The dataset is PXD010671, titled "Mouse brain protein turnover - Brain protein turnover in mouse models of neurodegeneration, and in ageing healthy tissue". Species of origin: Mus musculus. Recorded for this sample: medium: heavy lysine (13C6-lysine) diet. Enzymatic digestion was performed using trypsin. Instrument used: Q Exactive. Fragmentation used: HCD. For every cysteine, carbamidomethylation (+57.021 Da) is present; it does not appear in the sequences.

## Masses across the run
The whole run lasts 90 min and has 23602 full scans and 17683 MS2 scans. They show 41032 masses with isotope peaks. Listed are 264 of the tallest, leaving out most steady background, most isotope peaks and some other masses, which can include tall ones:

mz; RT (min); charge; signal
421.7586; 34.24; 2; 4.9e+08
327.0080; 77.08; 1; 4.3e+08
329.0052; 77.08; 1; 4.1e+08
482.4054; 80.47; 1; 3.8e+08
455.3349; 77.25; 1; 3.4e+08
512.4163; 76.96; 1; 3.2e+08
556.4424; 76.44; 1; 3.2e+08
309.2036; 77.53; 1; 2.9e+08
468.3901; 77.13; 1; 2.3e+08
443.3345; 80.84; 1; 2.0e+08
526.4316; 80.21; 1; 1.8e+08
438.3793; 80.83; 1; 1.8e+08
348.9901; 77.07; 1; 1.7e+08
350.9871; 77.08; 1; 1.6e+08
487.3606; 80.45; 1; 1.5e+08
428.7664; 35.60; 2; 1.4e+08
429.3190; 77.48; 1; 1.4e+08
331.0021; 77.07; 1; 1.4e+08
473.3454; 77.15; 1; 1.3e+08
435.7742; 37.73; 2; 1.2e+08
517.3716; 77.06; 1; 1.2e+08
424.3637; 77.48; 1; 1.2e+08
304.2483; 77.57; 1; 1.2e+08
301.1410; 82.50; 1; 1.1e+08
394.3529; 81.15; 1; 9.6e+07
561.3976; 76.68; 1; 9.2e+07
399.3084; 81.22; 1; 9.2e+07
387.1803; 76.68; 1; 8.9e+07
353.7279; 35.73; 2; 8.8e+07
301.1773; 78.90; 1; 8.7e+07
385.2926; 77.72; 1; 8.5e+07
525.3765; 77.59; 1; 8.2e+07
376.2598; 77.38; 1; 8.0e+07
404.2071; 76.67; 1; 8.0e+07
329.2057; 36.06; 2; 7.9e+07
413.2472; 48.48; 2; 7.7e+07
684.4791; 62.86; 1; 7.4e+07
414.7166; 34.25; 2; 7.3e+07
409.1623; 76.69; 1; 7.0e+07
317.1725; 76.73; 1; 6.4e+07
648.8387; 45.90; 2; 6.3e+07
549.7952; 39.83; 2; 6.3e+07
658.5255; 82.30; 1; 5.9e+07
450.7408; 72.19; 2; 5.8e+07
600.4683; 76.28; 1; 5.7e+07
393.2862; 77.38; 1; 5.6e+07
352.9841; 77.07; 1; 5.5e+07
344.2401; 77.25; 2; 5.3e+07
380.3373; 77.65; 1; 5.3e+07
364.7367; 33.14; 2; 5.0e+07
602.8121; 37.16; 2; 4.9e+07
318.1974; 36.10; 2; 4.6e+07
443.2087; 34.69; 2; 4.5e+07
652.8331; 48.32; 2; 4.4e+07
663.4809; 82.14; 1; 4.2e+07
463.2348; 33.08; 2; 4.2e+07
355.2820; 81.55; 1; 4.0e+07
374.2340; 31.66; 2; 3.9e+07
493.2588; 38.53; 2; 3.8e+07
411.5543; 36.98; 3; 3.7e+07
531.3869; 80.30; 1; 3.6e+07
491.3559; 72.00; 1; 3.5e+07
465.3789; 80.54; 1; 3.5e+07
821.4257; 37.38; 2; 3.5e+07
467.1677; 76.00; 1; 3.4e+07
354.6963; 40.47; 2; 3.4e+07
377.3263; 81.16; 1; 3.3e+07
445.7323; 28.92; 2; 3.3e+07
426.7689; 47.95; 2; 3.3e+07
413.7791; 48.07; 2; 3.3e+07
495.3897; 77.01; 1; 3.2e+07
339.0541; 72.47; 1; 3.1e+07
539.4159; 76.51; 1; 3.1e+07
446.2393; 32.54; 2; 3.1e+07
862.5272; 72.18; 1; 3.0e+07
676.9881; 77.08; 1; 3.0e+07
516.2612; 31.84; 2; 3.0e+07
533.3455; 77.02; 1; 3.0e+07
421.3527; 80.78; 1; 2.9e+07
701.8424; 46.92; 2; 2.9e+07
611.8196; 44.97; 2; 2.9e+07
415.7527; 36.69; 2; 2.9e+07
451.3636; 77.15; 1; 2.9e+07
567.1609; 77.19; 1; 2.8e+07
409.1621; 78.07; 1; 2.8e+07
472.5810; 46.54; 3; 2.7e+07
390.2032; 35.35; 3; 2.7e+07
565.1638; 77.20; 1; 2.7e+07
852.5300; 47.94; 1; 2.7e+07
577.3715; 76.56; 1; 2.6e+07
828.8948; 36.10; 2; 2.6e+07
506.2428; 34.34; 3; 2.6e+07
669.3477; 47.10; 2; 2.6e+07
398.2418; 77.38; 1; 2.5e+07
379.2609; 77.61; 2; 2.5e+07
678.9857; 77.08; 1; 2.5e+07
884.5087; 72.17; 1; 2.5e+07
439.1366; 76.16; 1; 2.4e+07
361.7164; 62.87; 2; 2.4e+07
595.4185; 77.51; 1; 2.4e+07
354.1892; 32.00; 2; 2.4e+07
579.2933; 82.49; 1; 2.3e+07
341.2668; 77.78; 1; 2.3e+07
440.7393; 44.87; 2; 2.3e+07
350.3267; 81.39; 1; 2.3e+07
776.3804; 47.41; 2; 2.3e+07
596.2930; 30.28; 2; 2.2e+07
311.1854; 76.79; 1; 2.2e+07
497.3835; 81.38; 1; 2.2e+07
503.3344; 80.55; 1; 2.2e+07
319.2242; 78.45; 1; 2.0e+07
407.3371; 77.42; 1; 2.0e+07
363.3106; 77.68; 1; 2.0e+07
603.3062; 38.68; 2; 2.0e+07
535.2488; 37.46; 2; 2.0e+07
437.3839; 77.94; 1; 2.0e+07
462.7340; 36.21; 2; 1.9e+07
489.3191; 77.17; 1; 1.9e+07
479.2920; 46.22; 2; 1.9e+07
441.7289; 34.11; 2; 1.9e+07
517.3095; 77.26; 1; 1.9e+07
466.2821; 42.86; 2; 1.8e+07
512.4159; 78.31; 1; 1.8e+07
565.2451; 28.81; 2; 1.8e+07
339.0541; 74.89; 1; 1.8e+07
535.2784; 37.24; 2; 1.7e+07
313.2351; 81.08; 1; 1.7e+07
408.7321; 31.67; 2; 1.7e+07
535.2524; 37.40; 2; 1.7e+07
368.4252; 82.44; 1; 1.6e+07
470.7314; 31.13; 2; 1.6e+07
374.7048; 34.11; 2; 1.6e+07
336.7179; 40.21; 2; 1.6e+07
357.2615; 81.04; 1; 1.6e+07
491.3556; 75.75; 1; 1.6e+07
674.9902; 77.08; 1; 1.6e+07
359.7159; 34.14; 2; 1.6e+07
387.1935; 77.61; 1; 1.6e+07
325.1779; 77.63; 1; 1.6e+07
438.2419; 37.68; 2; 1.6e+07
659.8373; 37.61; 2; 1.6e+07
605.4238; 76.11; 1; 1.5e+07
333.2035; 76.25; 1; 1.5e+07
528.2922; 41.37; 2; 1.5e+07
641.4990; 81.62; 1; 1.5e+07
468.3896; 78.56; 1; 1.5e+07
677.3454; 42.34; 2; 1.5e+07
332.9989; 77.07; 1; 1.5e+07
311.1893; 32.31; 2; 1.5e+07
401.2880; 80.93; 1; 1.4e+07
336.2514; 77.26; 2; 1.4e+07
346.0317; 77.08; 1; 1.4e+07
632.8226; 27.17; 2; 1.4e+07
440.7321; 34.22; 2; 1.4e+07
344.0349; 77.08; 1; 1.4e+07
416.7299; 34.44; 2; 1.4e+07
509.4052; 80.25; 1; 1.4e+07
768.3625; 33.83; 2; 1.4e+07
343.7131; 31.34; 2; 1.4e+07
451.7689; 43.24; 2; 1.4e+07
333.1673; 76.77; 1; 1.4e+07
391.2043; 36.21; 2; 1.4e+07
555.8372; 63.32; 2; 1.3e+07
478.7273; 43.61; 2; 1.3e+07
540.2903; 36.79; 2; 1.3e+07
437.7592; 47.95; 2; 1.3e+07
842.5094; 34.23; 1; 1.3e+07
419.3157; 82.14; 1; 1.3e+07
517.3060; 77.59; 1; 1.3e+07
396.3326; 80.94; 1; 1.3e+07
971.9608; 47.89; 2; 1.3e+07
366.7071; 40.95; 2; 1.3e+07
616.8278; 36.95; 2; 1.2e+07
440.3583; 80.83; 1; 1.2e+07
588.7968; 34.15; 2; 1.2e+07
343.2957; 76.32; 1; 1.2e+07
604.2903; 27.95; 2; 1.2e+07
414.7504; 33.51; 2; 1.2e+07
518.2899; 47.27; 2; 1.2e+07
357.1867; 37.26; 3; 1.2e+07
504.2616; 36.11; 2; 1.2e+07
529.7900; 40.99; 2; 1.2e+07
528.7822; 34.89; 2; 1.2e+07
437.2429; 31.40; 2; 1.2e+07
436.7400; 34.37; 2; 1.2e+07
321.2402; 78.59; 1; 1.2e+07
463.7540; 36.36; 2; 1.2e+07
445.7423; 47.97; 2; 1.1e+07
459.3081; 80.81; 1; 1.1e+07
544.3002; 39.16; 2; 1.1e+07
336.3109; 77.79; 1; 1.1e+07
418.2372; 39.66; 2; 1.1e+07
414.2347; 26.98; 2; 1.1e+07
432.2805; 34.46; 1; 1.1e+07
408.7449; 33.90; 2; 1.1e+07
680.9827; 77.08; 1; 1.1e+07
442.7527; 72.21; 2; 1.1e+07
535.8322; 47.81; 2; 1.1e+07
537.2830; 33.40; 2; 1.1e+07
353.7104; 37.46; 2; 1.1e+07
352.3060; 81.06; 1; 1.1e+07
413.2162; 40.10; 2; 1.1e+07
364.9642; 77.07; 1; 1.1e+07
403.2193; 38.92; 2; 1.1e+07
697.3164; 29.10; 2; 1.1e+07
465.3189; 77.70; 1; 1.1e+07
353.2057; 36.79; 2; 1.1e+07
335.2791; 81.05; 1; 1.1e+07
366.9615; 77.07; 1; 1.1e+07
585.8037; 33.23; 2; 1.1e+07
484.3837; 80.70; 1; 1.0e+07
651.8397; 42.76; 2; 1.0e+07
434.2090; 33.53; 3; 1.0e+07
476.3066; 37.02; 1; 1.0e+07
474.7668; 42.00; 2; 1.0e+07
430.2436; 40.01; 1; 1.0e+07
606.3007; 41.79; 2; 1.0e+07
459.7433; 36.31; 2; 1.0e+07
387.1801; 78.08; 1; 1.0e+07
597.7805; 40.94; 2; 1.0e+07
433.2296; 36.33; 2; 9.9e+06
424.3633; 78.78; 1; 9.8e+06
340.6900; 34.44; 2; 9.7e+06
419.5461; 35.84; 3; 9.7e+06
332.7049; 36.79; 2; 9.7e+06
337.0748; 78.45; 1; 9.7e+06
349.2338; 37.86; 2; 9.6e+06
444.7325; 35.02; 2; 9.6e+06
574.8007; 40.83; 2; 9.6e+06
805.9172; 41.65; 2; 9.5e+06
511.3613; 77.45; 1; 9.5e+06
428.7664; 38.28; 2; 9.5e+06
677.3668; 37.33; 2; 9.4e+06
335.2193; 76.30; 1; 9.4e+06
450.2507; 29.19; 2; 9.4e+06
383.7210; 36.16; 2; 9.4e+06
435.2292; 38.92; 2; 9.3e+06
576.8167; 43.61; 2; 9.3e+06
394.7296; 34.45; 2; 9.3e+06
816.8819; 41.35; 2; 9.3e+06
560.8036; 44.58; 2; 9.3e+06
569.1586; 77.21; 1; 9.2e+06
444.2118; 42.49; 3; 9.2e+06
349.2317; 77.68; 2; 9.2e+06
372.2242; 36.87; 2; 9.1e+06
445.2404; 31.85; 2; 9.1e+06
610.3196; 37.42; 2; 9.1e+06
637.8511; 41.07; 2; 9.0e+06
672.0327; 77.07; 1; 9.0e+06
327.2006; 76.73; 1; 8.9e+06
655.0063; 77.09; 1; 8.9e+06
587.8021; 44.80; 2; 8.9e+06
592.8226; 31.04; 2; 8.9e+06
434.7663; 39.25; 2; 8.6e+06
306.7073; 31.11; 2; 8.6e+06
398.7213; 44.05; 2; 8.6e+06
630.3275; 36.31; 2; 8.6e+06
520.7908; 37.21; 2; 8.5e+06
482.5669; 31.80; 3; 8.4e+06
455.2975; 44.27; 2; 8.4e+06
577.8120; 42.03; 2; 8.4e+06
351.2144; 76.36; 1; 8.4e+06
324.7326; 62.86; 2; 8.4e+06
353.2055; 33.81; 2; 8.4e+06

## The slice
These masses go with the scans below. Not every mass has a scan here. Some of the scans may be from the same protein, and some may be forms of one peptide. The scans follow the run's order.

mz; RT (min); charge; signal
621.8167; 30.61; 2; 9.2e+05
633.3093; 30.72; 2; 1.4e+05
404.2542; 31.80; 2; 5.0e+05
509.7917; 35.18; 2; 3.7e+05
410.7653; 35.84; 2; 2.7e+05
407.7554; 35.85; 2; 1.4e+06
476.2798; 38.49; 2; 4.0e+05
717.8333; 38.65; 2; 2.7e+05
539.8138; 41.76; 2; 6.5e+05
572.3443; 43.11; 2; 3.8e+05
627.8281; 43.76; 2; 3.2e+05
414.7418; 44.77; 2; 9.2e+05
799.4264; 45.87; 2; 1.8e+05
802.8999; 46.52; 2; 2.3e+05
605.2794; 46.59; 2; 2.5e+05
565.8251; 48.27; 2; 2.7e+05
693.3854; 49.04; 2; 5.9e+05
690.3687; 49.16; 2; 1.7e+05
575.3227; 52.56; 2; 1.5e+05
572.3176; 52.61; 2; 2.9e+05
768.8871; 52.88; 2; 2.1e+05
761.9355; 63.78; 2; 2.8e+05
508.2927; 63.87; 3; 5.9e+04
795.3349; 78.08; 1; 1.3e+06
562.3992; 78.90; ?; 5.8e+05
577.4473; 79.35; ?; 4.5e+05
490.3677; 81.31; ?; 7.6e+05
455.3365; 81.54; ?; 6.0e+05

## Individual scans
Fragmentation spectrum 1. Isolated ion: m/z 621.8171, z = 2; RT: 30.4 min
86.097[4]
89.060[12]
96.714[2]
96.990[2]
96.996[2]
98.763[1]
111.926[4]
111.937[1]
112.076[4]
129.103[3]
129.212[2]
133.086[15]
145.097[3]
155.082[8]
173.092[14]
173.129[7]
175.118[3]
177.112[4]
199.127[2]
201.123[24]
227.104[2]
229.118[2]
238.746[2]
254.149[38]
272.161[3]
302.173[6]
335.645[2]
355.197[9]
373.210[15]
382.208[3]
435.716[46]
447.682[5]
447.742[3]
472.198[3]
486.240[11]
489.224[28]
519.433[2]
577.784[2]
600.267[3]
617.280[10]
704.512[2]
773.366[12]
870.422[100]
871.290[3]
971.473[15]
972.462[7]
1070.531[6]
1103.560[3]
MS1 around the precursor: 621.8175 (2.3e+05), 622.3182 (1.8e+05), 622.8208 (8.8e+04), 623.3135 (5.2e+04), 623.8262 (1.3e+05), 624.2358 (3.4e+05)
Best hit: ATVTPGVQPGCR (confidence 99%)
From: Contactin-associated protein-like 4 (Cntnap4, Q99P47)
Fragment ions: 145.097 is a_2 | 155.082 is b_2-H2O | 173.092 is b_2 | 173.129 is TV-CO internal | 175.118 is y_1 | 201.123 is TV internal | 254.149 is b_3-H2O | 272.161 is b_3 | 302.173 is TVT internal | 355.197 is b_4-H2O | 373.210 is b_4 | 382.208 is PGVQ internal | 435.716 is y_8 2+ | 472.198 is y_4-NH3 | 486.240 is y_9 2+ | 489.224 is y_4 | 577.784 is y_11-NH3 2+ | 617.280 is y_5 | 773.366 is y_7 | 870.422 is y_8 | 971.473 is y_9 | 1070.531 is y_10

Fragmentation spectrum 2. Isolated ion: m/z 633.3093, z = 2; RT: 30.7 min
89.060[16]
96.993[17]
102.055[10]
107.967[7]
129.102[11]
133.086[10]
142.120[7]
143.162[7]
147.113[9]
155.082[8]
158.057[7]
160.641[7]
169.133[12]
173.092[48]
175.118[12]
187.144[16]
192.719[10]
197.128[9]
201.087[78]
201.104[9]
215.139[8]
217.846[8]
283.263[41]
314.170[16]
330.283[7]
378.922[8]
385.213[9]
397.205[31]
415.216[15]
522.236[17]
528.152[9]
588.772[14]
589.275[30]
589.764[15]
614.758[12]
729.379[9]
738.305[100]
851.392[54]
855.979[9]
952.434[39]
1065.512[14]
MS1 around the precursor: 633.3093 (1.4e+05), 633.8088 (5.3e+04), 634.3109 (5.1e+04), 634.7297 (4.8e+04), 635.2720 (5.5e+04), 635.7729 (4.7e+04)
Best hit: AELTISESCQK (confidence 99%)
From: Transmembrane protein 132E (Tmem132e, Q6IEE6)
Fragment ions: 102.055 is E immonium | 129.102 is y_1-H2O | 147.113 is y_1 | 173.092 is a_2 | 187.144 is LT-CO internal | 197.128 is LT-H2O internal | 201.087 is b_2 | 215.139 is LT internal | 314.170 is b_3 | 397.205 is b_4-H2O | 415.216 is b_4 | 522.236 is y_4 | 588.772 is y_10-H2O 2+ | 589.275 is y_10-NH3 2+ | 738.305 is y_6 | 851.392 is y_7 | 952.434 is y_8 | 1065.512 is y_9

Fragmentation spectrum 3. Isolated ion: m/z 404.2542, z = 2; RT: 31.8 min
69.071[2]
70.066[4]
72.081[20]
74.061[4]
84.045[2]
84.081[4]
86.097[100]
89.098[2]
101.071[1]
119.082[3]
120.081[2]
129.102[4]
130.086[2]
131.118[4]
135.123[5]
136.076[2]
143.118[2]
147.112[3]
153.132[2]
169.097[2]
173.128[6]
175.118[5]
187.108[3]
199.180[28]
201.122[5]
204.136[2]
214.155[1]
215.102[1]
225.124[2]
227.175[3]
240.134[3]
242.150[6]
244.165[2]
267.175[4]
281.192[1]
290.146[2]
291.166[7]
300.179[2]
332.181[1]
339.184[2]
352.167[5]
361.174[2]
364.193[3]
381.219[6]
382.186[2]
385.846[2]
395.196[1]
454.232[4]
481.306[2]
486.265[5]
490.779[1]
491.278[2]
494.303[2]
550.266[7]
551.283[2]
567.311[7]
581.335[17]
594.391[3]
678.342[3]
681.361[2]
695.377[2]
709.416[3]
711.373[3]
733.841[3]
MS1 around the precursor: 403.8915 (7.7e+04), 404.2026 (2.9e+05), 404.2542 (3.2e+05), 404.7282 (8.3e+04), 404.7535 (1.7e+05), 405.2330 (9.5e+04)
Best hit: LISINNK[+6.0201] (confidence 80%)
From: Contactin-associated protein-like 4 (Cntnap4, Q99P47) (or a close relative), if the peptide is right
Fragment ions: 86.097 is L/I immonium | 135.123 is y_1-H2O | 153.132 is y_1 | 173.128 is IS-CO internal | 199.180 is a_2 | 201.122 is IS internal | 227.175 is b_2 | 267.175 is y_2 | 364.193 is y_3-NH3 | 381.219 is y_3 | 494.303 is y_4 | 581.335 is y_5

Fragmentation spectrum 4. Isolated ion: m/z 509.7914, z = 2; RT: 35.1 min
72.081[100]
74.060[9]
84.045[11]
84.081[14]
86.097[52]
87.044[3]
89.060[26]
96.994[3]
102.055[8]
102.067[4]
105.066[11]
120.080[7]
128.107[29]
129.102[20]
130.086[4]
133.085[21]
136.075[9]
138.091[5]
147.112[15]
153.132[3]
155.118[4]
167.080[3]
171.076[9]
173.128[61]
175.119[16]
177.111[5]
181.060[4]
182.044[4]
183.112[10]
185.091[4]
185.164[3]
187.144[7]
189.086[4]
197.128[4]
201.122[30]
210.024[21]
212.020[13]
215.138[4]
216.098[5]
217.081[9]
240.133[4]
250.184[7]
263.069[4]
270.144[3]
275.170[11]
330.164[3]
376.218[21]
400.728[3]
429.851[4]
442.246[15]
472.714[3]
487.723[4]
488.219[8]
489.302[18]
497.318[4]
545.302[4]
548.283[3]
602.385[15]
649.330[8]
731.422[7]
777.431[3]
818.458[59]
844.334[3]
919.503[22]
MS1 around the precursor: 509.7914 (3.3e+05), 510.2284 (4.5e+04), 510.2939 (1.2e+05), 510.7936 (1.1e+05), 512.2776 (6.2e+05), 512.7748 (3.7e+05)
Best hit: VTSELLTGAK (confidence 99%)
From: Transmembrane protein 132E (Tmem132e, Q6IEE6)
Fragment ions: 72.081 is V immonium | 74.060 is T immonium | 84.045 is E-H2O immonium | 84.081 is K-NH3 immonium | 86.097 is L/I immonium | 102.055 is E immonium | 129.102 is y_1-H2O | 130.086 is y_1-NH3 | 147.112 is y_1 | 171.076 is TS-H2O internal | 173.128 is a_2 | 183.112 is b_2-H2O | 187.144 is LT-CO internal | 189.086 is TS internal | 197.128 is LT-H2O internal | 201.122 is b_2 | 215.138 is LT internal | 217.081 is SE internal | 270.144 is b_3-H2O | 275.170 is y_3 | 330.164 is SEL internal | 376.218 is y_4 | 400.728 is y_8-H2O 2+ | 489.302 is y_5 | 602.385 is y_6 | 731.422 is y_7 | 818.458 is y_8 | 919.503 is y_9

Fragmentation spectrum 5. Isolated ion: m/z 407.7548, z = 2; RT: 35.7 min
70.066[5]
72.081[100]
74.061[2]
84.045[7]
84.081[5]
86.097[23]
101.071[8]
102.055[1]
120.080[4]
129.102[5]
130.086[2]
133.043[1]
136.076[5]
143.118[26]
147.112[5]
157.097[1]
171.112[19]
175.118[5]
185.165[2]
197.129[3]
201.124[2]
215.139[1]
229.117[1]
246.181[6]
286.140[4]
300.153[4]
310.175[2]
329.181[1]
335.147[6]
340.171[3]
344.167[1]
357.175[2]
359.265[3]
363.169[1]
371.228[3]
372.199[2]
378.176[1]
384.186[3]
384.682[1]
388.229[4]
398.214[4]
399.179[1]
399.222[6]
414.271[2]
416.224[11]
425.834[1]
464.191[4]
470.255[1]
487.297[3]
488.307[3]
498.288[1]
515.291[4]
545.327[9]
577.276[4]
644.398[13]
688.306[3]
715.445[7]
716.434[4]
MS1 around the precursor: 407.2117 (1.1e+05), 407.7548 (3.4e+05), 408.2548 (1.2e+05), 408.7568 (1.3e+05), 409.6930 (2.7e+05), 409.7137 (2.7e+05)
Best hit: VAVGEIVK (confidence 99%)
From: Phospholipid-transporting ATPase IA (Atp8a1, P70704)
Fragment ions: 72.081 is V immonium | 84.045 is E-H2O immonium | 84.081 is K-NH3 immonium | 86.097 is L/I immonium | 102.055 is E immonium | 129.102 is y_1-H2O | 130.086 is y_1-NH3 | 143.118 is a_2 | 147.112 is y_1 | 157.097 is VG internal | 171.112 is b_2 | 246.181 is y_2 | 286.140 is VGE internal | 300.153 is GEI internal | 357.175 is AVGE internal | 359.265 is y_3 | 399.222 is VGEI internal | 488.307 is y_4 | 545.327 is y_5 | 644.398 is y_6
Likely co-fragmented peptide: RGTTVQLECR, 3+, precursor 407.21. Ions: 175.118 is y_1 | 335.147 is y_2 | 416.224 is b_4 | 464.191 is y_3 | 515.291 is b_5 | 577.276 is y_4

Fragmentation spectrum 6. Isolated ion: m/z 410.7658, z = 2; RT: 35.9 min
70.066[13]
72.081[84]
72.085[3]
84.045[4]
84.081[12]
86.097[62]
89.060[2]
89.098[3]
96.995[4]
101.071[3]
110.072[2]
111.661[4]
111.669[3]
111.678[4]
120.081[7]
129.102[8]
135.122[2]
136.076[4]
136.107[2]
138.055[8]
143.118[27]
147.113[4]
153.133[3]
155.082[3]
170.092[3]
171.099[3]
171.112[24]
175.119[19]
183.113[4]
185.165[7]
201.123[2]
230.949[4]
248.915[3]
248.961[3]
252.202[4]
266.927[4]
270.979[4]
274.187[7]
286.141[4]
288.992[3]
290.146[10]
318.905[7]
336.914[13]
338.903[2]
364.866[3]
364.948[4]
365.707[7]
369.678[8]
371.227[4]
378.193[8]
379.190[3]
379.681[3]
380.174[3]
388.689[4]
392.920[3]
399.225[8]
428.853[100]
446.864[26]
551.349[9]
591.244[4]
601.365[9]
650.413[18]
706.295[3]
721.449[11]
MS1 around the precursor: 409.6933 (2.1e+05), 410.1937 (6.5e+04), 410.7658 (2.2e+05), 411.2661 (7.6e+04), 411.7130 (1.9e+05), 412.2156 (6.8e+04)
Against scan 5, this peptide measures about 6.02 Da heavier. Recurring here: that scan's b_2. Moved by the same mass: that scan's y_1 to 153.133, y_2 to 252.202, y_5 to 551.349, y_6 to 650.413.
Best hit: VAVGEIVK[+6.0201] (confidence 70%)
From: Phospholipid-transporting ATPase IA (Atp8a1, P70704), if the peptide is right
Fragment ions: 72.081 is V immonium | 84.045 is E-H2O immonium | 86.097 is L/I immonium | 135.122 is y_1-H2O | 136.107 is y_1-NH3 | 143.118 is a_2 | 153.133 is y_1 | 171.112 is b_2 | 252.202 is y_2 | 286.141 is VGE internal | 399.225 is VGEI internal | 551.349 is y_5 | 650.413 is y_6 | 721.449 is y_7

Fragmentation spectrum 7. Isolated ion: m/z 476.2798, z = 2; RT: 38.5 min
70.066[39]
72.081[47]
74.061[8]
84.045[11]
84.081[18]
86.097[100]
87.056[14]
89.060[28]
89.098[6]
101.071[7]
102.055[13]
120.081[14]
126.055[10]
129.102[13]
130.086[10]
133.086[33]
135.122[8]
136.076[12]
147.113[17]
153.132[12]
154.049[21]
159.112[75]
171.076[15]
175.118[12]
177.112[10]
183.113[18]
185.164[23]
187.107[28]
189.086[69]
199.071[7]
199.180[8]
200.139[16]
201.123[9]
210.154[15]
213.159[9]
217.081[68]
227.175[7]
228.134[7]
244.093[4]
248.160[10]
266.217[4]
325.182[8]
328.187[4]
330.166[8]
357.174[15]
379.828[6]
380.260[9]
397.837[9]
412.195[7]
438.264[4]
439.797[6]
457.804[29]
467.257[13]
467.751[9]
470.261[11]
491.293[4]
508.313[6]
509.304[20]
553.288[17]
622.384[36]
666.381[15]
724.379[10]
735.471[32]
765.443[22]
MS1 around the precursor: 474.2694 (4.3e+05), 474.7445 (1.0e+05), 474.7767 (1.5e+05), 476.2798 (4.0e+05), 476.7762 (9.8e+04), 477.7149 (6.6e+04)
Best hit: SVVIDLDGK[+6.0201] (confidence 90%)
From: Contactin-associated protein-like 4 (Cntnap4, Q99P47)
Fragment ions: 72.081 is V immonium | 86.097 is L/I immonium | 135.122 is y_1-H2O | 153.132 is y_1 | 159.112 is a_2 | 187.107 is b_2 | 210.154 is y_2 | 325.182 is y_3 | 328.187 is VID internal | 438.264 is y_4 | 553.288 is y_5 | 724.379 is b_7-H2O | 765.443 is y_7

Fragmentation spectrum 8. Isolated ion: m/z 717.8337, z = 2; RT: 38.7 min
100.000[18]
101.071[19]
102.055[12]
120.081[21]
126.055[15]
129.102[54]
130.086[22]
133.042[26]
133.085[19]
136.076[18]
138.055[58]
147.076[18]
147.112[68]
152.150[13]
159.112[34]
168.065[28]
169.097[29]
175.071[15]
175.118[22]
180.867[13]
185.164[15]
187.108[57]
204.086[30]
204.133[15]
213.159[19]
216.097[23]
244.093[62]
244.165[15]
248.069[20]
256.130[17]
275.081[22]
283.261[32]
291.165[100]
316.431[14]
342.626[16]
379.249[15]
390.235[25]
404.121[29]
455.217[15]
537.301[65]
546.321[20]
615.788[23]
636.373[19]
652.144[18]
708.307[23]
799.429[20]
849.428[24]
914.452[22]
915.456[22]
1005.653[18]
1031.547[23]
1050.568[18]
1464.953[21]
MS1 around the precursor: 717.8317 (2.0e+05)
Best hit: VSSSCDYVFVSGK (confidence 99%)
From: Transmembrane protein 132E (Tmem132e, Q6IEE6)
Fragment ions: 120.081 is F immonium | 129.102 is y_1-H2O | 130.086 is y_1-NH3 | 133.042 is C(cam) immonium | 136.076 is Y immonium | 147.112 is y_1 | 159.112 is a_2 | 169.097 is b_2-H2O | 187.108 is b_2 | 204.133 is y_2 | 256.130 is b_3-H2O | 291.165 is y_3 | 390.235 is y_4 | 537.301 is y_5 | 615.788 is y_11-H2O 2+ | 636.373 is y_6 | 799.429 is y_7 | 914.452 is y_8 | 915.456 is y_8 isotope

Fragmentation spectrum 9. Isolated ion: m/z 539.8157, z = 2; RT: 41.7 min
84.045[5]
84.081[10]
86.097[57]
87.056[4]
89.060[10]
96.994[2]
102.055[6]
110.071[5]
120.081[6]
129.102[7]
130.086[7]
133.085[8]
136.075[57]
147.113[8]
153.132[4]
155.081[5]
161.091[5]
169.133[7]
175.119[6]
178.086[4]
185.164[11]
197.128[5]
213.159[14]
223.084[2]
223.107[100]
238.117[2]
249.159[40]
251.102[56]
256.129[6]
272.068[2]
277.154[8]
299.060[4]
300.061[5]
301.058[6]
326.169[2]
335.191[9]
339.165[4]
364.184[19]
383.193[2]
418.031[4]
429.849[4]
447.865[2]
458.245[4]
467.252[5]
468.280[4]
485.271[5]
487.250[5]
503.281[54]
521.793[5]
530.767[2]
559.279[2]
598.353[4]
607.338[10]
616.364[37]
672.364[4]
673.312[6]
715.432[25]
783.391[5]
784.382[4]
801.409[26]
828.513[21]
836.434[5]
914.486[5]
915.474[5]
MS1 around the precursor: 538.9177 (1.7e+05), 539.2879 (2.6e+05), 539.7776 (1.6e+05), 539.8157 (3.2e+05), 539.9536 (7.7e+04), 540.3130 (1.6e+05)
Best hit: SYLVLPASTK (confidence 90%)
From: Contactin-associated protein-like 4 (Cntnap4, Q99P47)
Fragment ions: 84.081 is K-NH3 immonium | 86.097 is L/I immonium | 129.102 is y_1-H2O | 130.086 is y_1-NH3 | 136.075 is Y immonium | 147.113 is y_1 | 185.164 is LV-CO internal | 213.159 is LV internal | 223.107 is a_2 | 238.117 is PAS-H2O internal | 249.159 is YL-CO internal | 251.102 is b_2 | 256.129 is PAS internal | 277.154 is YL internal | 335.191 is y_3 | 364.184 is b_3 | 485.271 is y_5-H2O | 503.281 is y_5 | 598.353 is y_6-H2O | 616.364 is y_6 | 715.432 is y_7 | 828.513 is y_8 | 914.486 is b_9-H2O

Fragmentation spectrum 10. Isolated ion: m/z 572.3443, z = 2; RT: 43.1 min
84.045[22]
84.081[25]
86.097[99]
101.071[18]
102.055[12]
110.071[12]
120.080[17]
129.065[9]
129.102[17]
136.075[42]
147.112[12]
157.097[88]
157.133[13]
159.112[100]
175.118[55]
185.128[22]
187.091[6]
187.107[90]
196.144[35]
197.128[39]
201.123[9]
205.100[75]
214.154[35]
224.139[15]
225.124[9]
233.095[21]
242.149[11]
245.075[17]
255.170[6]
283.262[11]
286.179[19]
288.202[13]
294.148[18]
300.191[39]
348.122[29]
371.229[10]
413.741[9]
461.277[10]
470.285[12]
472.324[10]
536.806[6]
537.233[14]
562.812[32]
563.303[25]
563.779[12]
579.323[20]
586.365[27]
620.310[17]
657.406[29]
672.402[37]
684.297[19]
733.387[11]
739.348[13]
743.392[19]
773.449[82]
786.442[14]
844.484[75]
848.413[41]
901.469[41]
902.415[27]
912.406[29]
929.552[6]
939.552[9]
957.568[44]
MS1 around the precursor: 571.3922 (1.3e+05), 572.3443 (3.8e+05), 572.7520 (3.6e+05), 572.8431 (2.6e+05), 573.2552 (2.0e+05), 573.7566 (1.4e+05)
Best hit: SVLATTPVSLR (confidence 99%)
From: Transmembrane protein 132E (Tmem132e, Q6IEE6)
Fragment ions: 86.097 is L/I immonium | 159.112 is a_2 | 175.118 is y_1 | 187.107 is b_2 | 286.179 is y_5 2+ | 288.202 is y_2 | 300.191 is b_3 | 371.229 is b_4 | 413.741 is y_8-H2O 2+ | 470.285 is y_9-H2O 2+ | 672.402 is y_6 | 773.449 is y_7 | 844.484 is y_8 | 939.552 is y_9-H2O | 957.568 is y_9
Likely co-fragmented peptide: TMDIFNEM[+15.9949]K, 2+, precursor 572.75. Ions: 147.112 is y_1 | 233.095 is b_2 | 294.148 is y_2 | 348.122 is b_3 | 537.233 is y_4 | 684.297 is y_5 | 912.406 is y_7

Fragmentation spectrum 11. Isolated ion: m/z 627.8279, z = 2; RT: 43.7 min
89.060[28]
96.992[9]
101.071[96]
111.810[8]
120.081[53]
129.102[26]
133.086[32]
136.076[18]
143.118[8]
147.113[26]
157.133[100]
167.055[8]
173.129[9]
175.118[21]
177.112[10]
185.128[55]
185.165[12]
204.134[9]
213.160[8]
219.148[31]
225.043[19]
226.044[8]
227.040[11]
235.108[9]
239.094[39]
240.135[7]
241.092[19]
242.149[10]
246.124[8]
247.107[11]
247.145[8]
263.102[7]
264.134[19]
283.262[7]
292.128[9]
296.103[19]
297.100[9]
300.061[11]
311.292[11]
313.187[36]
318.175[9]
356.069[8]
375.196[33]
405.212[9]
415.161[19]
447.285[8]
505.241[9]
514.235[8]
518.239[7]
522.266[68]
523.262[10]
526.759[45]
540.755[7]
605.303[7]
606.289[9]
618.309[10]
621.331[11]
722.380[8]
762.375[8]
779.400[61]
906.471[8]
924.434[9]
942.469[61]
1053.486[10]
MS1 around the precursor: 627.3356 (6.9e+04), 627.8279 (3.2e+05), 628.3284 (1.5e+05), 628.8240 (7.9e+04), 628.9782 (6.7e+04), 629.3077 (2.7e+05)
Best hit: ALQYGTVFGNGK (confidence 99%)
From: Phospholipid-transporting ATPase IA (Atp8a1, P70704)
Fragment ions: 101.071 is Q immonium | 120.081 is F immonium | 129.102 is y_1-H2O | 136.076 is Y immonium | 147.113 is y_1 | 157.133 is a_2 | 185.128 is b_2 | 204.134 is y_2 | 219.148 is VF-CO internal | 242.149 is LQ internal | 247.145 is VF internal | 264.134 is QY-CO internal | 292.128 is QY internal | 313.187 is b_3 | 318.175 is y_3 | 375.196 is y_4 | 405.212 is LQY internal | 505.241 is y_5-NH3 | 522.266 is y_5 | 526.759 is y_10-H2O 2+ | 621.331 is y_6 | 722.380 is y_7 | 762.375 is y_8-NH3 | 779.400 is y_8 | 942.469 is y_9 | 1053.486 is y_10-NH3

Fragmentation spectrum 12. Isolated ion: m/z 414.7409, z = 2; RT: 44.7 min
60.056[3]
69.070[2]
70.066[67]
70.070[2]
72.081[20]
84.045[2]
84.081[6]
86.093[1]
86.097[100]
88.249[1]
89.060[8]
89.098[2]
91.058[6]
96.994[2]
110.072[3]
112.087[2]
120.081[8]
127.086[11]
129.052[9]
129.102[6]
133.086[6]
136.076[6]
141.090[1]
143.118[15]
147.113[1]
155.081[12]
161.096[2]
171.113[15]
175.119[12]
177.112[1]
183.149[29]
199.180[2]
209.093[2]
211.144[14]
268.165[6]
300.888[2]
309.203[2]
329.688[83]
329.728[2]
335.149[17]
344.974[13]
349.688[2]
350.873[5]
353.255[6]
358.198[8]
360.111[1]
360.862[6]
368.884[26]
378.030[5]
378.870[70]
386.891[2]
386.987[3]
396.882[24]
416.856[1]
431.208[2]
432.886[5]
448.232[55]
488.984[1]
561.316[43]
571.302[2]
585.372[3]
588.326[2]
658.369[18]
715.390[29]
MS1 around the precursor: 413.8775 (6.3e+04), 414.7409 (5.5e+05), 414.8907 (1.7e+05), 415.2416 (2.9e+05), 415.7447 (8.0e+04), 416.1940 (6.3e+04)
Best hit: LGPLLCR (confidence 99%)
From: Contactin-associated protein-like 4 (Cntnap4, Q99P47)
Fragment ions: 70.066 is P immonium | 86.097 is L/I immonium | 112.087 is R-NH3 immonium | 127.086 is GP-CO internal | 143.118 is a_2 | 155.081 is GP internal | 171.113 is b_2 | 175.119 is y_1 | 183.149 is PL-CO internal | 211.144 is PL internal | 268.165 is b_3 | 329.688 is y_5 2+ | 335.149 is y_2 | 349.688 is y_6-NH3 2+ | 358.198 is y_6 2+ | 431.208 is y_3-NH3 | 448.232 is y_3 | 561.316 is y_4 | 658.369 is y_5 | 715.390 is y_6

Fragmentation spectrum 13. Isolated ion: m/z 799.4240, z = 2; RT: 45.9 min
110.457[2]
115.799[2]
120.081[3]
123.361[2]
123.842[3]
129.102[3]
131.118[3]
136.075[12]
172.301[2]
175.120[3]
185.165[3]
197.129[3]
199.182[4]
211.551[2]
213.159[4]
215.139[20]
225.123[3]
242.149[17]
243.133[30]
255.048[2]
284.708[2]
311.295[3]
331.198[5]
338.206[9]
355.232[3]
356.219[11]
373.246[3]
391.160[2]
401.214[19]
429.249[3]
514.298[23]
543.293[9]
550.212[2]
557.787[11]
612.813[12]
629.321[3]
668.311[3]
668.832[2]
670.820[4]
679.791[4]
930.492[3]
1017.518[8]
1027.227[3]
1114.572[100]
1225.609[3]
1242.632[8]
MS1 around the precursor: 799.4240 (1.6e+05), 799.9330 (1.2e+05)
Best hit: ELLQPSSTLDIPER (confidence 99%)
From: Transmembrane protein 132E (Tmem132e, Q6IEE6)
Fragment ions: 175.120 is y_1 | 215.139 is a_2 | 225.123 is b_2-H2O | 242.149 is LQ internal | 243.133 is b_2 | 338.206 is b_3-H2O | 355.232 is LLQ internal | 356.219 is b_3 | 401.214 is y_3 | 514.298 is y_4 | 557.787 is y_10 2+ | 612.813 is y_11-H2O 2+ | 629.321 is y_5 | 930.492 is y_8 | 1017.518 is y_9 | 1114.572 is y_10 | 1225.609 is y_11-NH3 | 1242.632 is y_11

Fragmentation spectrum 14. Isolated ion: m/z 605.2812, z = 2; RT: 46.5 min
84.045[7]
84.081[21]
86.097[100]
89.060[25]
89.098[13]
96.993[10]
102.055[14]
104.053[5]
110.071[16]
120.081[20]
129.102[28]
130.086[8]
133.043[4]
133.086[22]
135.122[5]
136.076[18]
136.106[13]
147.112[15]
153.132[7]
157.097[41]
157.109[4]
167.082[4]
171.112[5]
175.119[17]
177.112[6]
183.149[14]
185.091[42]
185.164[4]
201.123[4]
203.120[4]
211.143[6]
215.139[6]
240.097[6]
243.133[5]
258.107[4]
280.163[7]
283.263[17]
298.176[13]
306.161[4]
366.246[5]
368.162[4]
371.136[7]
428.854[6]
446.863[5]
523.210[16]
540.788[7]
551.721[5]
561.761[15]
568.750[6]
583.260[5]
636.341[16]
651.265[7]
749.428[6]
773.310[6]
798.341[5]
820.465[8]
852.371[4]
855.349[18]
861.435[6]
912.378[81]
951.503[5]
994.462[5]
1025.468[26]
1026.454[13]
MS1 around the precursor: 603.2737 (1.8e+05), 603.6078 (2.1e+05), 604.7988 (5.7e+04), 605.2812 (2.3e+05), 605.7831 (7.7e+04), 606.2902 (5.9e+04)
Best hit: SPLGGFQGCMR (confidence 99%)
From: Contactin-associated protein-like 4 (Cntnap4, Q99P47)
Fragment ions: 84.045 is Q-NH3 immonium | 86.097 is L/I immonium | 104.053 is M immonium | 120.081 is F immonium | 133.043 is C(cam) immonium | 157.097 is a_2 | 157.109 is y_1-H2O | 167.082 is b_2-H2O | 171.112 is LG internal | 175.119 is y_1 | 183.149 is PL-CO internal | 185.091 is b_2 | 211.143 is PL internal | 280.163 is b_3-H2O | 298.176 is b_3 | 306.161 is y_2 | 523.210 is y_4 | 561.761 is y_10 2+ | 651.265 is y_5 | 798.341 is y_6 | 855.349 is y_7 | 912.378 is y_8 | 1025.468 is y_9

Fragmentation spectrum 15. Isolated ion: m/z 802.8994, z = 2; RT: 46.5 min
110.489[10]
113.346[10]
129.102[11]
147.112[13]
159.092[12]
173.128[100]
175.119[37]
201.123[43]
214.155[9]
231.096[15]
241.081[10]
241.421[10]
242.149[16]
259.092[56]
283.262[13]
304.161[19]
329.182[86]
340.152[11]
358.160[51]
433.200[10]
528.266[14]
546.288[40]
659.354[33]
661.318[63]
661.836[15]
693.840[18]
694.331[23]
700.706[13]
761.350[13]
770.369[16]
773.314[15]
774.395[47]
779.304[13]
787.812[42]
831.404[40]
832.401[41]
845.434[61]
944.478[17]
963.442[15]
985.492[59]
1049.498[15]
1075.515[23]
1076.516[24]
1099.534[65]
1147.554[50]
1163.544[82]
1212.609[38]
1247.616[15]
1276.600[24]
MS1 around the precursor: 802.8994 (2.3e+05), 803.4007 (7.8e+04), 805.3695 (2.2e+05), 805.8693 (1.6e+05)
Best hit: SLQLNGM[+15.9949]ALDLEER (confidence 99%)
From: Contactin-associated protein-like 4 (Cntnap4, Q99P47)
Fragment ions: 173.128 is a_2 | 175.119 is y_1 | 201.123 is b_2 | 214.155 is LQ-CO internal | 231.096 is EE-CO internal | 241.081 is EE-H2O internal | 242.149 is LQ internal | 259.092 is EE internal | 304.161 is y_2 | 329.182 is b_3 | 340.152 is DLE-H2O internal | 358.160 is DLE internal | 433.200 is y_3 | 546.288 is y_4 | 661.318 is y_5 | 693.840 is y_12-H2O 2+ | 694.331 is y_12-NH3 2+ | 774.395 is y_6 | 831.404 is b_8 | 832.401 is b_8 isotope | 845.434 is y_7 | 944.478 is b_9 | 985.492 is y_9-CH4SO | 1049.498 is y_9 | 1099.534 is y_10-CH4SO | 1163.544 is y_10 | 1276.600 is y_11

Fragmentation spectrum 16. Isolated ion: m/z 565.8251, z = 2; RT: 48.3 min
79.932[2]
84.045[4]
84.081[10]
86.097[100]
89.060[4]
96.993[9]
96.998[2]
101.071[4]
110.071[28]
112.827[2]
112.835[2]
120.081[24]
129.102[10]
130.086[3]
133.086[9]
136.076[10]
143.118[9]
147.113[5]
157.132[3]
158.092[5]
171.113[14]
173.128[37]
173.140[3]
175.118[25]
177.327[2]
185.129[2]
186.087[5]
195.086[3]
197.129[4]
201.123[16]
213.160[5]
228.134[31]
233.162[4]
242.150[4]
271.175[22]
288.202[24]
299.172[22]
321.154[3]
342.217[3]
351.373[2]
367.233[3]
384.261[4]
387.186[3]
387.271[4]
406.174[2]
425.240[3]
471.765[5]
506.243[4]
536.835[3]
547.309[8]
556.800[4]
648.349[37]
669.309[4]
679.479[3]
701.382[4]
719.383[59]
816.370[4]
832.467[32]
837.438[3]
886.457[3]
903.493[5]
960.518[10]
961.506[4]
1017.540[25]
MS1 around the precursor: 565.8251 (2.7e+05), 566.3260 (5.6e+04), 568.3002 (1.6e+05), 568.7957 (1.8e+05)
Best hit: LGGALATCLVR (confidence 98%)
From: Transmembrane protein 132E (Tmem132e, Q6IEE6)
Fragment ions: 86.097 is L/I immonium | 143.118 is a_2 | 157.132 is AL-CO internal | 158.092 is y_1-NH3 | 171.113 is b_2 | 175.118 is y_1 | 185.129 is AL internal | 186.087 is GGA internal | 213.160 is LV internal | 228.134 is b_3 | 242.150 is GAL internal | 271.175 is a_4 | 299.172 is b_4 | 387.271 is y_3 | 471.765 is y_9-H2O 2+ | 648.349 is y_5 | 701.382 is y_6-H2O | 719.383 is y_6 | 832.467 is y_7 | 960.518 is y_9 | 1017.540 is y_10

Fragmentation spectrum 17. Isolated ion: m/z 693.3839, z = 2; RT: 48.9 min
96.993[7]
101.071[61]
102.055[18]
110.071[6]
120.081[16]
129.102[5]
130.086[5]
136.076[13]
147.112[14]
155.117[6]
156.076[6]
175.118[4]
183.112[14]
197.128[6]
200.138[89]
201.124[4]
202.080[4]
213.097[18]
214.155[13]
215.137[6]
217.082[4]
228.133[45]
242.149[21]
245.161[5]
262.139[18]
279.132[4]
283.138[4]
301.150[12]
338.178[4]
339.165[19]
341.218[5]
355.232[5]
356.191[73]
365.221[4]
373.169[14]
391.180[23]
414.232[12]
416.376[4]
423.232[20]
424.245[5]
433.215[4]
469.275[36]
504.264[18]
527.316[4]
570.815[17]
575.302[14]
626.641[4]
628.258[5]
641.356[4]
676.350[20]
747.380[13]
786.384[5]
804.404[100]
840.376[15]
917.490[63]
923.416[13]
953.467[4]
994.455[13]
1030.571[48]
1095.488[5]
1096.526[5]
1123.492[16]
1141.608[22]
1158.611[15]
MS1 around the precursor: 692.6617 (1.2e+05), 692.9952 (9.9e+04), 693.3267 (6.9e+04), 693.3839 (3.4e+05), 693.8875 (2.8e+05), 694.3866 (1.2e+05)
Best hit: NLQLLGATAIEDK (confidence 99%)
From: Phospholipid-transporting ATPase IA (Atp8a1, P70704) (or a close relative)
Fragment ions: 101.071 is Q immonium | 102.055 is E immonium | 129.102 is y_1-H2O | 130.086 is y_1-NH3 | 147.112 is y_1 | 200.138 is a_2 | 214.155 is LQ-CO internal | 228.133 is b_2 | 242.149 is LQ internal | 262.139 is y_2 | 301.150 is GATA internal | 338.178 is b_3-H2O | 339.165 is b_3-NH3 | 355.232 is LQL internal | 356.191 is b_3 | 373.169 is y_3-H2O | 391.180 is y_3 | 469.275 is b_4 | 504.264 is y_4 | 570.815 is y_11-H2O 2+ | 575.302 is y_5 | 676.350 is y_6 | 747.380 is y_7 | 804.404 is y_8 | 917.490 is y_9 | 1030.571 is y_10 | 1141.608 is y_11-NH3

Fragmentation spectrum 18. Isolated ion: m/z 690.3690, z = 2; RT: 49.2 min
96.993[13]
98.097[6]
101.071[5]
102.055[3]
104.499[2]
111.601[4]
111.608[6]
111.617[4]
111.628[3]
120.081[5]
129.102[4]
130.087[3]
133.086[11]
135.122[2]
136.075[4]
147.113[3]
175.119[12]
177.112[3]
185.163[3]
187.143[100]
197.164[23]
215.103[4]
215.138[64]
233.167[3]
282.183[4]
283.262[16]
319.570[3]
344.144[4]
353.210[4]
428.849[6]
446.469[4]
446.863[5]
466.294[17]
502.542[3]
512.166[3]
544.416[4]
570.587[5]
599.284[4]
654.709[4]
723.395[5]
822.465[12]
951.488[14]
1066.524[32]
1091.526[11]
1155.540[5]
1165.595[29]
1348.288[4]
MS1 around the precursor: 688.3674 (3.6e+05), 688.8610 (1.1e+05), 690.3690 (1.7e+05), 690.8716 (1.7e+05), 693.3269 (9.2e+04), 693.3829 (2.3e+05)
Best hit: TLVDEVQELEAK[+6.0201] (confidence 99%)
From: Phospholipid-transporting ATPase IA (Atp8a1, P70704)
Fragment ions: 101.071 is Q immonium | 102.055 is E immonium | 135.122 is y_1-H2O | 187.143 is a_2 | 215.103 is VD internal | 215.138 is b_2 | 344.144 is VDE internal | 353.210 is y_3 | 466.294 is y_4 | 723.395 is y_6 | 822.465 is y_7 | 951.488 is y_8 | 1066.524 is y_9 | 1165.595 is y_10

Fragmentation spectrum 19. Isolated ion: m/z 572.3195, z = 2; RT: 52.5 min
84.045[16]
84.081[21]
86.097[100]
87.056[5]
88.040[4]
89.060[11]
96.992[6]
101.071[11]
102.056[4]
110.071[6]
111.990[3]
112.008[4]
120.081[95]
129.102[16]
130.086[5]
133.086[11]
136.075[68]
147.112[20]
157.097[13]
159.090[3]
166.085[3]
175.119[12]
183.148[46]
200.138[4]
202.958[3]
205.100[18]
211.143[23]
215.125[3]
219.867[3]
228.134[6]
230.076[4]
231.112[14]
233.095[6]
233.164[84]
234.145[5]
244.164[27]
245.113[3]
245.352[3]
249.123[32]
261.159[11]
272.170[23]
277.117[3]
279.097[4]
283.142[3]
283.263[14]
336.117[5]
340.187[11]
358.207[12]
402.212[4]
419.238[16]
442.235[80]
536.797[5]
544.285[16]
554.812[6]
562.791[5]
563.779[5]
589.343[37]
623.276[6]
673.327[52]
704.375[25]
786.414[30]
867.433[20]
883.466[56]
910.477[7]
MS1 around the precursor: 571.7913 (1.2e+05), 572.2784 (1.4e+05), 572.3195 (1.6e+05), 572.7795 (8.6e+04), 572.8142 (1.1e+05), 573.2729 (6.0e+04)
Best hit: FIPLEWNPK (confidence 90%)
From: Contactin-associated protein-like 4 (Cntnap4, Q99P47)
Fragment ions: 84.045 is E-H2O immonium | 84.081 is K-NH3 immonium | 86.097 is L/I immonium | 87.056 is N immonium | 102.056 is E immonium | 120.081 is F immonium | 129.102 is y_1-H2O | 130.086 is y_1-NH3 | 147.112 is y_1 | 159.090 is W immonium | 183.148 is IP-CO internal | 211.143 is IP internal | 233.164 is a_2 | 244.164 is y_2 | 261.159 is b_2 | 340.187 is PLE internal | 358.207 is b_3 | 442.235 is y_7 2+ | 544.285 is y_4 | 673.327 is y_5 | 786.414 is b_6 | 883.466 is y_7

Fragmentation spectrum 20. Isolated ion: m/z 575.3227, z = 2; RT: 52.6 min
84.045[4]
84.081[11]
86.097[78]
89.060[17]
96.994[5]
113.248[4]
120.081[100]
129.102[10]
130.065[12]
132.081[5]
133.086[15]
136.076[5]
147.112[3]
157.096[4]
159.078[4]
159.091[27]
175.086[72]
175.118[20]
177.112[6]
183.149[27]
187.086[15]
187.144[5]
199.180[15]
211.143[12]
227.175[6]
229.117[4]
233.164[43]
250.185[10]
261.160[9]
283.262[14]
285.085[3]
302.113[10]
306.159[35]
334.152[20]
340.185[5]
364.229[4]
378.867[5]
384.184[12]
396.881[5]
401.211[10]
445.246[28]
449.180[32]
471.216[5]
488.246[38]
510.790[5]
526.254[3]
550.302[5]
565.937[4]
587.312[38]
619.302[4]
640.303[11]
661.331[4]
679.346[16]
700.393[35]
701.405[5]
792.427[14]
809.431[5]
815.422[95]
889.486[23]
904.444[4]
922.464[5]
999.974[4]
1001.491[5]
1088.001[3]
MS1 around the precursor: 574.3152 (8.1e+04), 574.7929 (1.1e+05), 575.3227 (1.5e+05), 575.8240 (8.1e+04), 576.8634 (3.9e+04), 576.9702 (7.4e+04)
Relative to scan 19, the neutral mass is about 6.01 Da heavier. Shared peaks include scan 19's b_2. Moved by the same mass, divided by the ion's charge: scan 19's y_4 to 550.302, y_5 to 679.346, y_7 to 889.486, y_7 2+ to 445.246.
Best hit: FIPLEWNPK[+6.0201] (confidence 80%)
From: Contactin-associated protein-like 4 (Cntnap4, Q99P47), if the peptide is right
Fragment ions: 84.045 is E-H2O immonium | 86.097 is L/I immonium | 120.081 is F immonium | 159.091 is W immonium | 233.164 is a_2 | 250.185 is y_2 | 261.160 is b_2 | 340.185 is y_5 2+ | 364.229 is y_3 | 445.246 is y_7 2+ | 550.302 is y_4 | 640.303 is PLEWN internal | 661.331 is y_5-H2O | 679.346 is y_5 | 792.427 is y_6 | 889.486 is y_7

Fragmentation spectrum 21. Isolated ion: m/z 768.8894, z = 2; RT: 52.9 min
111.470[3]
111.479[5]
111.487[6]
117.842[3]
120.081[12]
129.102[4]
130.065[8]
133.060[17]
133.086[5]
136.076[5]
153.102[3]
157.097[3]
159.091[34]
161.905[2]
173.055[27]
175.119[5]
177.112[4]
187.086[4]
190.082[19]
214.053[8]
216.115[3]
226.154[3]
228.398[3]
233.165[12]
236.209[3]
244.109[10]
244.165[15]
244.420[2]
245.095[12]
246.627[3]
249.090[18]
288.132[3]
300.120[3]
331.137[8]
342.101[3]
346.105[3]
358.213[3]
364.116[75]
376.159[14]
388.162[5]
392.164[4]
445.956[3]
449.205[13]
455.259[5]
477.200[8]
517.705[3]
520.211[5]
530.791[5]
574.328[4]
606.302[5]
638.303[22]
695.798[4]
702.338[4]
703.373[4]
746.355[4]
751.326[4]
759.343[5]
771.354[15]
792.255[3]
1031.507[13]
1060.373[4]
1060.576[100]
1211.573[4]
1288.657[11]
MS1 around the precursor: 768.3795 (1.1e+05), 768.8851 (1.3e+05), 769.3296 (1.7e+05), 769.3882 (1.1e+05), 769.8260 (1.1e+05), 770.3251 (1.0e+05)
Best hit: TM[+15.9949]DLPFLETNALR (confidence 99%)
From: 1-phosphatidylinositol 4,5-bisphosphate phosphodiesterase gamma-1 (Plcg1, Q62077)
Fragment ions: 120.081 is F immonium | 175.119 is y_1 | 249.090 is b_2 | 300.120 is b_3-CH4SO | 346.105 is b_3-H2O | 358.213 is LPF internal | 364.116 is b_3 | 449.205 is a_4 | 477.200 is b_4 | 530.791 is y_9 2+ | 574.328 is y_5 | 703.373 is y_6 | 1060.576 is y_9

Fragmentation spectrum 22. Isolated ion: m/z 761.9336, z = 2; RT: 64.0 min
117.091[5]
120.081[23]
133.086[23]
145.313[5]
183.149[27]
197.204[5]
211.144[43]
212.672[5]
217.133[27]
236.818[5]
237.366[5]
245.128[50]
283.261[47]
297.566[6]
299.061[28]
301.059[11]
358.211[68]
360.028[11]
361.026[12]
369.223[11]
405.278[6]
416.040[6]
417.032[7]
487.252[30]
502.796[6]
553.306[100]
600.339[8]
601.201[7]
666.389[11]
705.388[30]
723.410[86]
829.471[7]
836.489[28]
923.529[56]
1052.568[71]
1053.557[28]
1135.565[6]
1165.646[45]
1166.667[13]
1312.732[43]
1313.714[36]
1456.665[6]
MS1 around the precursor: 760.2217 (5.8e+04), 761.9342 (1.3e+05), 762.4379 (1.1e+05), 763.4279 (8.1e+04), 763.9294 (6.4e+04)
Best hit: IPFLESLGLPSPPR (confidence 99%)
From: Anion exchange protein (Slc4a4, E9Q8N8)
Fragment ions: 120.081 is F immonium | 183.149 is a_2 | 211.144 is b_2 | 217.133 is PF-CO internal | 245.128 is PF internal | 358.211 is b_3 | 369.223 is y_3 | 487.252 is PFLE internal | 553.306 is y_5 | 600.339 is b_5 | 666.389 is y_6 | 705.388 is y_13 2+ | 723.410 is y_7 | 836.489 is y_8 | 923.529 is y_9 | 1052.568 is y_10 | 1165.646 is y_11 | 1312.732 is y_12

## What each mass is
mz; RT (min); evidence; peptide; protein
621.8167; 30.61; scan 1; ATVTPGVQPGCR; Cntnap4
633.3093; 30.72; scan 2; AELTISESCQK; Tmem132e
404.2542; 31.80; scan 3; LISINNK[+6.0201] (uncertain); Cntnap4 (or a close relative), if the peptide is right
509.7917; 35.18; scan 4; VTSELLTGAK; Tmem132e
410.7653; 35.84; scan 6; VAVGEIVK[+6.0201] (uncertain); Atp8a1, if the peptide is right
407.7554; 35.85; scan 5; VAVGEIVK; Atp8a1
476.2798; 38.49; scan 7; SVVIDLDGK[+6.0201]; Cntnap4
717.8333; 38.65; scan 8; VSSSCDYVFVSGK; Tmem132e
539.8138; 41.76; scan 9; SYLVLPASTK; Cntnap4
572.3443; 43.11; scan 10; SVLATTPVSLR; Tmem132e
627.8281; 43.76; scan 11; ALQYGTVFGNGK; Atp8a1
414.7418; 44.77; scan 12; LGPLLCR; Cntnap4
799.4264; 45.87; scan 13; ELLQPSSTLDIPER; Tmem132e
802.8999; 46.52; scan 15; SLQLNGM[+15.9949]ALDLEER; Cntnap4
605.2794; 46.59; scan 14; SPLGGFQGCMR; Cntnap4
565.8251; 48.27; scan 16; LGGALATCLVR; Tmem132e
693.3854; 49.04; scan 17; NLQLLGATAIEDK; Atp8a1 (or a close relative)
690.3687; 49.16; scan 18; TLVDEVQELEAK[+6.0201]; Atp8a1
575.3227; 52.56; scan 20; FIPLEWNPK[+6.0201] (uncertain); Cntnap4, if the peptide is right
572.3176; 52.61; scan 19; FIPLEWNPK; Cntnap4
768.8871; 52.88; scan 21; TM[+15.9949]DLPFLETNALR; Plcg1
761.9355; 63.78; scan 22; IPFLESLGLPSPPR; Slc4a4
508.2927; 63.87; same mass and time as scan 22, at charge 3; IPFLESLGLPSPPR; Slc4a4
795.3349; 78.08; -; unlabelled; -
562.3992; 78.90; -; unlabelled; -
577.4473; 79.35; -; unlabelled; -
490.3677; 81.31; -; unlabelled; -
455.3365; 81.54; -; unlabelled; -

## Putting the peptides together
- Scans 1, 7, 9, 12, 14, 15 and 19: 7 peptides of Contactin-associated protein-like 4 (Cntnap4, Q99P47). These scans cover residues 159-167, 183-191, 381-390, 509-519, 782-788 and 936-961 of its 1310 residues. Scans 3 and 20 may belong here too.
- Scans 2, 4, 8, 10, 13 and 16: 6 peptides of Transmembrane protein 132E (Tmem132e, Q6IEE6). These scans cover residues 106-119, 182-192, 356-365, 497-509, 787-797 and 802-812 of its 1074 residues.
- Scans 5, 11, 17 and 18: 4 peptides of Phospholipid-transporting ATPase IA (Atp8a1, P70704). These scans cover residues 151-158, 650-662, 962-973 and 1079-1090 of its 1164 residues. 1 of the peptides could also come from a close relative. Scan 6 may belong here too.